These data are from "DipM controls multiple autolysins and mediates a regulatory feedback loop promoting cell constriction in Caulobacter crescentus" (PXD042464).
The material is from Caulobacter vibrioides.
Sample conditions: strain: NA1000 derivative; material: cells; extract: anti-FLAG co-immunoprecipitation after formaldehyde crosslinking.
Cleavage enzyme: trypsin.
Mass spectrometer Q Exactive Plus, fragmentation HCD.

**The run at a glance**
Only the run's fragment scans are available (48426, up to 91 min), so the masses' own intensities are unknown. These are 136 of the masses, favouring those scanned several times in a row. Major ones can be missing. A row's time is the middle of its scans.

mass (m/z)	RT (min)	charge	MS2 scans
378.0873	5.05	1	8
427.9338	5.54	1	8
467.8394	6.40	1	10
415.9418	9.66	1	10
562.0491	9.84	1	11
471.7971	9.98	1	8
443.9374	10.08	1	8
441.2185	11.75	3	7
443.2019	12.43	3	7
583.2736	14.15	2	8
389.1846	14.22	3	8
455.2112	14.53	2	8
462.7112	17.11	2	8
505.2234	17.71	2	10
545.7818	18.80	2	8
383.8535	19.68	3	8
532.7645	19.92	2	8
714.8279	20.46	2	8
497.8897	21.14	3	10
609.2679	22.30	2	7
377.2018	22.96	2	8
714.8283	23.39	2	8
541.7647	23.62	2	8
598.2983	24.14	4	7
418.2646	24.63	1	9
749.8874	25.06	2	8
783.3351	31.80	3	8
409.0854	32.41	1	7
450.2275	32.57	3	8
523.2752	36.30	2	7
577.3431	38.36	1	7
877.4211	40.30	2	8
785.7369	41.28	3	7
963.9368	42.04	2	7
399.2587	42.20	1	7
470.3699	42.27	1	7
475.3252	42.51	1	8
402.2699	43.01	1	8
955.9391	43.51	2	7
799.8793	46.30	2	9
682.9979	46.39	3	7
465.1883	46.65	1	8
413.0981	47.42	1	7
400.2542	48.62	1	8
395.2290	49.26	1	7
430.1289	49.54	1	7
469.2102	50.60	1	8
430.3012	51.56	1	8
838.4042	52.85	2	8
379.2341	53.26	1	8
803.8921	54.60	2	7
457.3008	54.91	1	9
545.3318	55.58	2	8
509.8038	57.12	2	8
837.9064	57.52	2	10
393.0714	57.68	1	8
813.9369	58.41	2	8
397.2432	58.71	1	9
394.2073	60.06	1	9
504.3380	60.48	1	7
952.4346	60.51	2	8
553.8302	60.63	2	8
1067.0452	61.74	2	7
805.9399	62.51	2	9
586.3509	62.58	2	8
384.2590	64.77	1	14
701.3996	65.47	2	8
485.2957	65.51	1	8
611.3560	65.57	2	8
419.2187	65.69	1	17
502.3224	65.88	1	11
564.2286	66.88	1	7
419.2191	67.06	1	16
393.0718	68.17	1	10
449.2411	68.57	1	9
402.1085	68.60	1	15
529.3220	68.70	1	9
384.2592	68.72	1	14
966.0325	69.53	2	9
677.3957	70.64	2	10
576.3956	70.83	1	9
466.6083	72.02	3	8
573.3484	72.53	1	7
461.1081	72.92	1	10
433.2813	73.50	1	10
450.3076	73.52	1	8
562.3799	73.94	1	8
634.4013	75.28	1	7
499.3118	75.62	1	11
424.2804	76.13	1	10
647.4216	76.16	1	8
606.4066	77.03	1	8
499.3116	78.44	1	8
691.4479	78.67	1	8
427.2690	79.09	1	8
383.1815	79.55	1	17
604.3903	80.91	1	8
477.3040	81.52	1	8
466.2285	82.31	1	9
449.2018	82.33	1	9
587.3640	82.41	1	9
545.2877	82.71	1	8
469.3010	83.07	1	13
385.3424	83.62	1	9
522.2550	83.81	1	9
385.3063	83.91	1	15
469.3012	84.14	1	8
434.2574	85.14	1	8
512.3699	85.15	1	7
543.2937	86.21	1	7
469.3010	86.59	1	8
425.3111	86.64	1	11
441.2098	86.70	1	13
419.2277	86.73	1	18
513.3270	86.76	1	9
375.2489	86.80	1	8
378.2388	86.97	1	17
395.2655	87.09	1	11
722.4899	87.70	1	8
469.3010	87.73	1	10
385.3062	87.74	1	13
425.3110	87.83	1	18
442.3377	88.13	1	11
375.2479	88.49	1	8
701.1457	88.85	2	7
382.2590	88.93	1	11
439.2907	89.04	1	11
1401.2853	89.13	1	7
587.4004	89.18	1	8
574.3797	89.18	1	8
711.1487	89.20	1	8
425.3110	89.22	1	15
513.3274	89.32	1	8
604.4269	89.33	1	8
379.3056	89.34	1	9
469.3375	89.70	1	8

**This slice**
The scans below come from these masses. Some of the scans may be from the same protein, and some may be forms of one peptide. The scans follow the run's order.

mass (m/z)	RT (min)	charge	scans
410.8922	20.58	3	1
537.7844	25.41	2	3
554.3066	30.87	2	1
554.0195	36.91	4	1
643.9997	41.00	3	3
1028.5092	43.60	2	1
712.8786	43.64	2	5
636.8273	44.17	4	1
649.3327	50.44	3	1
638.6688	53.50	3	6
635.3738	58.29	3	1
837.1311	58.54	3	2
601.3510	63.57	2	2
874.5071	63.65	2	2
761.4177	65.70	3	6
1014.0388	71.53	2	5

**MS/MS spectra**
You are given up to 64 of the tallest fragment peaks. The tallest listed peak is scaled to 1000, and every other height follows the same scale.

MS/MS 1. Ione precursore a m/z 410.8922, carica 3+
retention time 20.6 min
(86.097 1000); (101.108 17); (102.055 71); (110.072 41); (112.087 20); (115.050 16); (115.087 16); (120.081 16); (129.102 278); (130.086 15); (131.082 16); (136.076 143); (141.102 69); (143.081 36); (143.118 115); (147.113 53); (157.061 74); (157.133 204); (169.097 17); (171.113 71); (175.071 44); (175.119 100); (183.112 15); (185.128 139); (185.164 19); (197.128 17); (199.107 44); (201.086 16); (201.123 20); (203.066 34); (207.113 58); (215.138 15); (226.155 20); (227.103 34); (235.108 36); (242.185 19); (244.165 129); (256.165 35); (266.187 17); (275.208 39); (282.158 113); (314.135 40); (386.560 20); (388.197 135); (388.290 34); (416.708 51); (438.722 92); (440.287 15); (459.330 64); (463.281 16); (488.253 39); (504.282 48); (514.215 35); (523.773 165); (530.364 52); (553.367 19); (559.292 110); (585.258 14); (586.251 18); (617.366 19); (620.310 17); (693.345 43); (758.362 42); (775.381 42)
Assignments: y1 at 175.119, y4++ at 282.158, y6 at 775.381, y6++ at 388.197, y7++ at 438.722, y8++ at 488.253, y9++ at 523.773, y10++ at 559.292, b2 at 185.128, b3 at 256.165, y6-NH3 at 758.362, a2 at 157.133, int AA-CO at 115.087, int AA at 143.081, int AV-CO at 143.118, int AV at 171.113, int VT-H2O at 183.112, int TP at 199.107, int VT at 201.123, int TPD at 314.135, imm. L/I at 86.097, imm. R-NH3 at 112.087
Proposed sequence: LAAVTPDMTRR [99%]

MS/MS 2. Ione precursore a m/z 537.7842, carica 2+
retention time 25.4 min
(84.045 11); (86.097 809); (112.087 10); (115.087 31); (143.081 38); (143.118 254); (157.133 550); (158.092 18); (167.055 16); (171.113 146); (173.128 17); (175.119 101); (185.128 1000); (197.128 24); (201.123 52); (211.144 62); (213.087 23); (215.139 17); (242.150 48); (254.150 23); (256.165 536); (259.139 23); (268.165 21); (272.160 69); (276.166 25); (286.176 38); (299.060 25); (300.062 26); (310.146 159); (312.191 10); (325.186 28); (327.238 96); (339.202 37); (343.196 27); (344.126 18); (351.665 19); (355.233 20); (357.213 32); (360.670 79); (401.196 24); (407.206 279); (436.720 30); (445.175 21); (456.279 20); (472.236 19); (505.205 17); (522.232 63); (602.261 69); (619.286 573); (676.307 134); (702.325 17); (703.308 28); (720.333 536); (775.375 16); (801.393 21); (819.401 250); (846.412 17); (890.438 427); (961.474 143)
Compared with scan 1, this peptide measures about 156.10 Da lighter. The peaks in common include scan 1's b2, b3 and y1. Shifted by that mass, divided by the ion's charge: that scan's y6 to 619.286 (y5 here), y6++ to 310.146 (y5++ here), y7++ to 360.670 (y6++ here).
Assignments: y1 at 175.119, y2 at 276.166, y3 at 407.206, y4 at 522.232, y5 at 619.286, y5++ at 310.146, y6 at 720.333, y6++ at 360.670, y7 at 819.401, y8 at 890.438, y9 at 961.474, b2 at 185.128, b3 at 256.165, b4 at 355.233, b5 at 456.279, y1-NH3 at 158.092, y2-NH3 at 259.139, y4-NH3 at 505.205, y5-NH3 at 602.261, y6-H2O at 702.325, y6-NH3 at 703.308, y6-H2O++ at 351.665, y7-H2O at 801.393, y7-H2O++ at 401.196, y8-H2O++ at 436.720, y9-H2O++ at 472.236, a2 at 157.133, a4 at 327.238, int AA-CO at 115.087, int AA at 143.081, int AV-CO at 143.118, int AV at 171.113, int VT-CO at 173.128, int VT at 201.123, int PD at 213.087, int AAV at 242.150, int AVT-H2O at 254.150, int AVT at 272.160, int AAVT at 343.196, int PDM at 344.126, int TPDM at 445.175, imm. L/I at 86.097, imm. R-NH3 at 112.087
Proposed sequence: LAAVTPDMTR [99%]

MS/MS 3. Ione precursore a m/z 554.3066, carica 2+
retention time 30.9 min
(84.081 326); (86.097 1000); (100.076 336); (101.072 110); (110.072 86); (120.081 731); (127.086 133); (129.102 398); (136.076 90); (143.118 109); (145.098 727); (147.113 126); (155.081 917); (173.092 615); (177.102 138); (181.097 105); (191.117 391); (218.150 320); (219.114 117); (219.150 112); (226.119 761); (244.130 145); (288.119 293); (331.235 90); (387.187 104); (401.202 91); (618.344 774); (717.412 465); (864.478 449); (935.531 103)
Assignments: y1 at 147.113, y2 at 218.150, y3 at 331.235, y6 at 618.344, y7 at 717.412, y8 at 864.478, y9 at 935.531, b2 at 173.092, b3 at 244.130, y1-H2O at 129.102, b2-H2O at 155.081, b3-H2O at 226.119, a2 at 145.098, int AF-CO at 191.117, int AF at 219.114, int SEA at 288.119, int VSEA at 387.187, int SEAI at 401.202, imm. K-NH3 at 84.081, imm. L/I at 86.097, imm. F at 120.081
Proposed sequence: ATAFVSEAIAK [99%]

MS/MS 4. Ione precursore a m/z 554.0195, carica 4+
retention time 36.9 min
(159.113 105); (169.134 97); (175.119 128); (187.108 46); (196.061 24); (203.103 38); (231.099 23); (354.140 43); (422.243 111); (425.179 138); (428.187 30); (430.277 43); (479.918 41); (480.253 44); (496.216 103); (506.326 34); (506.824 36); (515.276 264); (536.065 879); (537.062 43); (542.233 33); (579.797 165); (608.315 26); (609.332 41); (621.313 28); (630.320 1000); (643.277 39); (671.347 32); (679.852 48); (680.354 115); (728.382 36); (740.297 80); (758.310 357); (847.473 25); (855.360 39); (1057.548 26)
Assignments: y1 at 175.119, y4 at 430.277, y8++ at 422.243, y10++ at 515.276, y11++ at 579.797, y12++ at 630.320, y13++ at 679.852, y14++ at 728.382, b3 at 354.140, b4 at 425.179, b5 at 496.216, b6 at 643.277, b7 at 758.310, b8 at 855.360, b8++ at 428.187, y12-H2O++ at 621.313, y13-NH3++ at 671.347, b7-H2O at 740.297, int TE-CO at 203.103, int TE at 231.099
Proposed sequence: DTHAAFDPVTEADRGAEAAIR [99%]

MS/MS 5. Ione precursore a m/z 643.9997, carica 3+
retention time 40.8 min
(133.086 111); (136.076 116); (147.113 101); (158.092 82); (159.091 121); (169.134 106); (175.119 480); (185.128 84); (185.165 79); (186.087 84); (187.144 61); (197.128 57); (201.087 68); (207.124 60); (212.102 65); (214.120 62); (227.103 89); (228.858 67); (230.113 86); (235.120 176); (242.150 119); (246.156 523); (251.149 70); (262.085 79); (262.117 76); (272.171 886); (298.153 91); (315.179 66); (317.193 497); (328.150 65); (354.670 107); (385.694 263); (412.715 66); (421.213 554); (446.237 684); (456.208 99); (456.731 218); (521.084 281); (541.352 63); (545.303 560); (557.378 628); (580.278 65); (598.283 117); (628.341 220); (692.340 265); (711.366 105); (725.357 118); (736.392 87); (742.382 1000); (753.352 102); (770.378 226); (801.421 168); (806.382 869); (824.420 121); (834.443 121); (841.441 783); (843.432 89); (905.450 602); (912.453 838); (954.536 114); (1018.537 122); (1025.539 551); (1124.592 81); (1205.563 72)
Assignments: y1 at 175.119, y2 at 246.156, y3 at 317.193, y4 at 446.237, y5 at 545.303, y6 at 692.340, y7 at 806.382, y8 at 905.450, y9 at 1018.537, b2 at 315.179, b2++ at 158.092, b6 at 770.378, b6++ at 385.694, b7++ at 421.213, b8 at 912.453, b8++ at 456.731, b9 at 1025.539, b10 at 1124.592, y6-CH4SO at 628.341, y9-CH4SO at 954.536, b2-NH3 at 298.153, b6-NH3 at 753.352, a6 at 742.382, int AI at 185.128, int EA at 201.087, int TQ-H2O at 212.102, int VN at 214.120, int PE at 227.103, int TQ at 230.113, int NM[+15.9949] at 262.085, int PET at 328.150, int PETQ at 456.208, int PETQAA at 598.283, imm. W at 159.091
Proposed sequence: KWPETQAAIVNM[+15.9949]VEAAR [99%]

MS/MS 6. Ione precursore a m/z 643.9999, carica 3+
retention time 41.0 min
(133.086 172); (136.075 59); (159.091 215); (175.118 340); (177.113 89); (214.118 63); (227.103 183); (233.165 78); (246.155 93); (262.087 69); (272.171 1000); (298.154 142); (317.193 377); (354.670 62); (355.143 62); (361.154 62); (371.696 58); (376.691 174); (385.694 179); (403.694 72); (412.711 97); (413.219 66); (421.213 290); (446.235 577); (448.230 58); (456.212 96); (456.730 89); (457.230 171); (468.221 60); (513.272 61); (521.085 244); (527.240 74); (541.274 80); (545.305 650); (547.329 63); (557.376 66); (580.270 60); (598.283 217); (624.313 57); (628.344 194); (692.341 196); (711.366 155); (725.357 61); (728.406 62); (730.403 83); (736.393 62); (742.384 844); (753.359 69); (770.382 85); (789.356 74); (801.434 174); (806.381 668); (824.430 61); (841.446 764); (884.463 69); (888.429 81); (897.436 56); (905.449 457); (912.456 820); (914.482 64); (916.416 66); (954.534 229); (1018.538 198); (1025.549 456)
The same precursor as scan 5 and at about the same time. Recurring here: scan 5's y2, y3, y4, y5, y6, y7, y8 and y9.
Assignments: y1 at 175.118, y2 at 246.155, y3 at 317.193, y4 at 446.235, y5 at 545.305, y6 at 692.341, y7 at 806.381, y7++ at 403.694, y8 at 905.449, y9 at 1018.538, b4 at 541.274, b6 at 770.382, b6++ at 385.694, b7++ at 421.213, b8 at 912.456, b8++ at 456.730, b9 at 1025.549, b9++ at 513.272, y6-CH4SO at 628.344, y7-NH3 at 789.356, y7-CH4SO++ at 371.696, y8-CH4SO at 841.446, y8-NH3 at 888.429, y9-CH4SO at 954.534, b2-NH3 at 298.154, b5-H2O at 624.313, b6-NH3 at 753.359, b6-H2O++ at 376.691, a6 at 742.384, a8 at 884.463, int VN at 214.118, int PE at 227.103, int NM[+15.9949] at 262.087, int VNM[+15.9949] at 361.154, int PETQAA at 598.283, imm. W at 159.091
Proposed sequence: KWPETQAAIVNM[+15.9949]VEAAR [99%]

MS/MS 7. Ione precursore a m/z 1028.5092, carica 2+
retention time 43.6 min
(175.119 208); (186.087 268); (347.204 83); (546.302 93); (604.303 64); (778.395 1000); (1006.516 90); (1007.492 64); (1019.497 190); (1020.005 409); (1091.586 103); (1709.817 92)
Assignments: y1 at 175.119, y3 at 347.204, y5 at 604.303, y9 at 1091.586, y9++ at 546.302, y13++ at 778.395, b2 at 186.087, b15 at 1709.817, prec-H2O++ at 1019.497, prec-H2O++ 13C at 1020.005
Proposed sequence: GQISDATYEAFLRQETAR [90%]

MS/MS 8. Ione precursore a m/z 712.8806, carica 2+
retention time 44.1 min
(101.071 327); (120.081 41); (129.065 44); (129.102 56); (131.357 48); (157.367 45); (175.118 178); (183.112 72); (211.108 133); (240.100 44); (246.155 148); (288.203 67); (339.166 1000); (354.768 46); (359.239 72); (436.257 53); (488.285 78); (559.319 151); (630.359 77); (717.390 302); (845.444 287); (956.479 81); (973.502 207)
Assignments: y1 at 175.118, y2 at 246.155, y3 at 359.239, y4 at 488.285, y5 at 559.319, a1 at 101.071, imm. F at 120.081
Proposed sequence: QKYVEAFAELAR [90%]

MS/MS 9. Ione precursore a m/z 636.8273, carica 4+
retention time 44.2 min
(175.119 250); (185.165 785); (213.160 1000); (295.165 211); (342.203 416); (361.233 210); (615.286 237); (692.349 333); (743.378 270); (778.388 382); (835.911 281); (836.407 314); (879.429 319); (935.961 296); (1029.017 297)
Assignments: y1 at 175.119, y11++ at 692.349, y13++ at 778.388, y14++ at 835.911, y15++ at 879.429, y16++ at 935.961, b16++ at 836.407, y6-NH3 at 743.378
Proposed sequence: AAFAKGQISDATYEAFLRQETAR [90%]

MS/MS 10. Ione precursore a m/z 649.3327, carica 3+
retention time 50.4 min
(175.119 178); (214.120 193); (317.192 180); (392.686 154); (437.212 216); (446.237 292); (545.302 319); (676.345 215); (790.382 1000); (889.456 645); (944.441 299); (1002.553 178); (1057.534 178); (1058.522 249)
Compared with scan 6, the neutral mass is about 16.00 Da heavier. The peaks in common include that scan's y1, y3, y4 and y5.
Assignments: y1 at 175.119, y3 at 317.192, y4 at 446.237, y5 at 545.302, y6 at 676.345, y7 at 790.382, y8 at 889.456, y9 at 1002.553, b7++ at 437.212, b8 at 944.441, b9 at 1057.534, b6-H2O++ at 392.686, int VN at 214.120
Proposed sequence: KW[+31.9898]PETQAAIVNMVEAAR [80%]

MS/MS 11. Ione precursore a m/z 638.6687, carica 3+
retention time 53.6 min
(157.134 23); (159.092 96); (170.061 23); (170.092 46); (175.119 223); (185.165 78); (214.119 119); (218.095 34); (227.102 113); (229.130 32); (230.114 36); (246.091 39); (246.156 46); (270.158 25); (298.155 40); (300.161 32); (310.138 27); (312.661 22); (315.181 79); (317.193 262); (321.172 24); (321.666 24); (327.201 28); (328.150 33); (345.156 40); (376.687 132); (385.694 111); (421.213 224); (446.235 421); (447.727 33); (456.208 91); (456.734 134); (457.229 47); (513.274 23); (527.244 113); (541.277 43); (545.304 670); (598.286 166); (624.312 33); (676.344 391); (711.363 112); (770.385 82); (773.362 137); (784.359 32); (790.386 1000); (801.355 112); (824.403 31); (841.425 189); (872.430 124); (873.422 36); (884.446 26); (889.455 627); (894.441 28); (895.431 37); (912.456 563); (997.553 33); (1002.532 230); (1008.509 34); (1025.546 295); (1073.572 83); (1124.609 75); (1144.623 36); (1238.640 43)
Compared with scan 5, the neutral mass is about 15.99 Da lighter. The peaks in common include scan 5's b8++, b9, b10, y1, y2, y3, y4 and y5. Shifted by that mass: that scan's y6 to 676.344, y7 to 790.386, y8 to 889.455, y9 to 1002.532.
Assignments: y1 at 175.119, y2 at 246.156, y3 at 317.193, y4 at 446.235, y5 at 545.304, y6 at 676.344, y7 at 790.386, y8 at 889.455, y9 at 1002.532, y10 at 1073.572, y11 at 1144.623, b2 at 315.181, b4 at 541.277, b5++ at 321.666, b6 at 770.385, b6++ at 385.694, b7 at 841.425, b7++ at 421.213, b8 at 912.456, b8++ at 456.734, b9 at 1025.546, b9++ at 513.274, b10 at 1124.609, b11 at 1238.640, y2-NH3 at 229.130, y7-NH3 at 773.362, y8-NH3 at 872.430, y16-H2O++ at 884.446, b2-NH3 at 298.155, b5-H2O at 624.312, b5-H2O++ at 312.661, b6-H2O++ at 376.687, b8-H2O at 894.441, b8-NH3 at 895.431, b8-H2O++ at 447.727, b9-NH3 at 1008.509, a9 at 997.553, int VN at 214.119, int NM-CO at 218.095, int PE at 227.102, int TQ at 230.114, int NM at 246.091, int PET-H2O at 310.138, int IVN at 327.201, int PET at 328.150, int VNM at 345.156, int PETQ at 456.208, int PETQA at 527.244, int PETQAA at 598.286, imm. W at 159.092
Proposed sequence: KWPETQAAIVNMVEAAR [99%]

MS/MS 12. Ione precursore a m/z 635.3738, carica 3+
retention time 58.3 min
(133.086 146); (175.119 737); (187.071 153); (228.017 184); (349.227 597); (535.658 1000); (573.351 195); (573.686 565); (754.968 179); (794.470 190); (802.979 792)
Assignments: y1 at 175.119, y6++ at 349.227, y14++ at 802.979, y14+++ at 535.658, y15+++ at 573.351, b2 at 187.071, y14-NH3++ at 794.470
Proposed sequence: ADLPALLDRLEPVVARR [90%]

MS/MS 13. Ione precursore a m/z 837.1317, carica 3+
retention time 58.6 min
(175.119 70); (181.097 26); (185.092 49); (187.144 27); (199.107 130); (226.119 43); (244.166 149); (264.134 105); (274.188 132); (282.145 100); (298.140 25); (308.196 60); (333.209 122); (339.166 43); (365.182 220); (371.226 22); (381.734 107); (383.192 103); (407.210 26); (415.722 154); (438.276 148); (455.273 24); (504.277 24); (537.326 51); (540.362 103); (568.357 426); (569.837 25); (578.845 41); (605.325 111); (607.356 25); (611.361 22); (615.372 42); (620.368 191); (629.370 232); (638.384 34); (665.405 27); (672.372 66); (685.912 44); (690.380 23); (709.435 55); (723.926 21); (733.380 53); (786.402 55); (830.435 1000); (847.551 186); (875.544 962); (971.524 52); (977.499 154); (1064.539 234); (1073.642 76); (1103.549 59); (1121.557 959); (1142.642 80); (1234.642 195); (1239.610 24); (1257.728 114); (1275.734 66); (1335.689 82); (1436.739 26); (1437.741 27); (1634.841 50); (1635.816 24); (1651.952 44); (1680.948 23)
Assignments: y1 at 175.119, y2 at 274.188, y4 at 504.277, y5 at 605.325, y6 at 733.380, y7 at 830.435, y7++ at 415.722, y8 at 977.499, y9 at 1064.539, y10 at 1121.557, y11 at 1234.642, y12 at 1335.689, y13 at 1436.739, y15 at 1634.841, y18++ at 971.524, b4 at 455.273, b5 at 568.357, b6 at 665.405, b6++ at 333.209, b7++ at 381.734, b8 at 875.544, b8++ at 438.276, b10 at 1073.642, b10++ at 537.326, b12 at 1275.734, y7-NH3++ at 407.210, y10-H2O at 1103.549, b11-H2O++ at 578.845, b12-H2O at 1257.728, b12-H2O++ at 629.370, b13-H2O++ at 685.912, a5 at 540.362, a8 at 847.551, int PT-H2O at 181.097, int PT at 199.107, int PQ at 226.119, int LPP at 308.196, y13 13C at 1437.741
Proposed sequence: ARLNLPPLPTTTIGSFPQTTEVR [99%]

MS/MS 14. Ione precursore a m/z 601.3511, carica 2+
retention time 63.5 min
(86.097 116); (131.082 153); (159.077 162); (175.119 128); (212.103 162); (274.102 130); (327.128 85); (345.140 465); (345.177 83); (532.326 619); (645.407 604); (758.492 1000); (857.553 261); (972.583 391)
Assignments: y1 at 175.119, y4 at 532.326, y5 at 645.407, y6 at 758.492, y7 at 857.553, y8 at 972.583, b2 at 159.077, b4 at 345.140, b3-H2O at 212.103, b4-H2O at 327.128, a2 at 131.082, int SAD at 274.102, imm. L/I at 86.097
Proposed sequence: ASADVILPLFR [99%]

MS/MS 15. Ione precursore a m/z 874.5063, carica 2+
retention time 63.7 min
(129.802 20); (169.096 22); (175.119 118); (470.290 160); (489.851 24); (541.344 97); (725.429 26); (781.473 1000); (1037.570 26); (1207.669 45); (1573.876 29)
Assignments: y1 at 175.119, y5 at 541.344, y8++ at 470.290, y14++ at 781.473, b11 at 1207.669, y9-NH3 at 1037.570, int PA at 169.096
Proposed sequence: ADLPALLDRLEPVVAR [90%]

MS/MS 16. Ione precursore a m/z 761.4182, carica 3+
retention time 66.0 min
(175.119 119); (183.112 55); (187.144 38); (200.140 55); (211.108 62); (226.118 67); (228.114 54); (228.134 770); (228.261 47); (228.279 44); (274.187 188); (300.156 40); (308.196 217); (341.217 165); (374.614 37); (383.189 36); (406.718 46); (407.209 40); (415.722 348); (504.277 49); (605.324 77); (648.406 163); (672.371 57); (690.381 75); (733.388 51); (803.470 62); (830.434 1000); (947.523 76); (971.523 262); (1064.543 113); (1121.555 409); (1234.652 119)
Against scan 13, this peptide measures about 227.14 Da lighter. Shared peaks include scan 13's y5, y6, y7, y7++, y9, y10, y11 and y18++. Moved by the same mass: scan 13's b4 to 228.134 (b2 here), b5 to 341.217 (b3 here), b8 to 648.406 (b6 here).
Assignments: y1 at 175.119, y2 at 274.187, y4 at 504.277, y5 at 605.324, y6 at 733.388, y7 at 830.434, y7++ at 415.722, y9 at 1064.543, y10 at 1121.555, y11 at 1234.652, y18++ at 971.523, b2 at 228.134, b3 at 341.217, b6 at 648.406, y7-H2O++ at 406.718, y7-NH3++ at 407.209, b2-NH3 at 211.108, a2 at 200.140, int PQ at 226.118, int PTT at 300.156, int LPP at 308.196
Proposed sequence: LNLPPLPTTTIGSFPQTTEVR [99%]

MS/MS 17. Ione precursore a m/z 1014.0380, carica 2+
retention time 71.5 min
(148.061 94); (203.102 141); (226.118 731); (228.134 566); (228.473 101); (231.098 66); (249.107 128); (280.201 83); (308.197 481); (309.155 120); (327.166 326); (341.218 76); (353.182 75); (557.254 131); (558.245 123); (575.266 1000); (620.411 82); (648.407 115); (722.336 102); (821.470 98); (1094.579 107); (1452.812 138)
Compared with scan 16, this peptide measures about 255.17 Da lighter. The peaks in common include that scan's b2, b3 and b6. Moved by the same mass: that scan's y4 to 249.107 (y2 here), y7 to 575.266 (y5 here).
Assignments: y1 at 148.061, y2 at 249.107, y5 at 575.266, y6 at 722.336, b2 at 228.134, b3 at 341.218, b6 at 648.407, b14 at 1452.812, y2-H2O at 231.098, y5-H2O at 557.254, y5-NH3 at 558.245, a6 at 620.411, int TT at 203.102, int PQ at 226.118, int LPP at 308.197, int PQT-H2O at 309.155, int PQT at 327.166
Proposed sequence: LNLPPLPTTTIGSFPQTTE [90%]

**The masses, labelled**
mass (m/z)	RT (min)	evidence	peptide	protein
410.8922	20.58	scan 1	LAAVTPDMTRR	metE
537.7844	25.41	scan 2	LAAVTPDMTR	metE
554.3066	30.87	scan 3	ATAFVSEAIAK	Protein QmcA (A0A0H3CDE5)
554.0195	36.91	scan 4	DTHAAFDPVTEADRGAEAAIR	Histidinol-phosphatase (A0A0H3CA67)
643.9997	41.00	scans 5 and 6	KWPETQAAIVNM[+15.9949]VEAAR	metE
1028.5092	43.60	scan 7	GQISDATYEAFLRQETAR	metE
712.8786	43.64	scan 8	QKYVEAFAELAR	Protein QmcA (A0A0H3CDE5)
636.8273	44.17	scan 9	AAFAKGQISDATYEAFLRQETAR	metE
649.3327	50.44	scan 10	KW[+31.9898]PETQAAIVNMVEAAR (uncertain)	metE, if the peptide is right
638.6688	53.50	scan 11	KWPETQAAIVNMVEAAR	metE
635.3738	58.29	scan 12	ADLPALLDRLEPVVARR	metE
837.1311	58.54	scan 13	ARLNLPPLPTTTIGSFPQTTEVR	metE
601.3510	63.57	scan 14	ASADVILPLFR	Histidinol-phosphatase (A0A0H3CA67)
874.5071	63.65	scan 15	ADLPALLDRLEPVVAR	metE
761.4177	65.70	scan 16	LNLPPLPTTTIGSFPQTTEVR	metE
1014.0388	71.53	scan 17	LNLPPLPTTTIGSFPQTTE	metE

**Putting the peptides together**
- Scans 1, 2, 5, 6, 7, 9, 11, 12, 13, 15, 16 and 17: 10 peptides of 5-methyltetrahydropteroyltriglutamate--homocysteine methyltransferase (metE, Q9AAW1). These scans cover residues 317-333, 420-430, 443-465, 469-491 and 756-772 of its 777 residues. Scan 10 may belong here too.
- Scans 3 and 8: 2 peptides of Protein QmcA (CCNA_03485, A0A0H3CDE5). These scans cover residues 236-246 and 258-269 of its 324 residues.
- Scans 4 and 14: 2 peptides of Histidinol-phosphatase (CCNA_02335, A0A0H3CA67). These scans cover residues 21-31 and 48-68 of its 278 residues.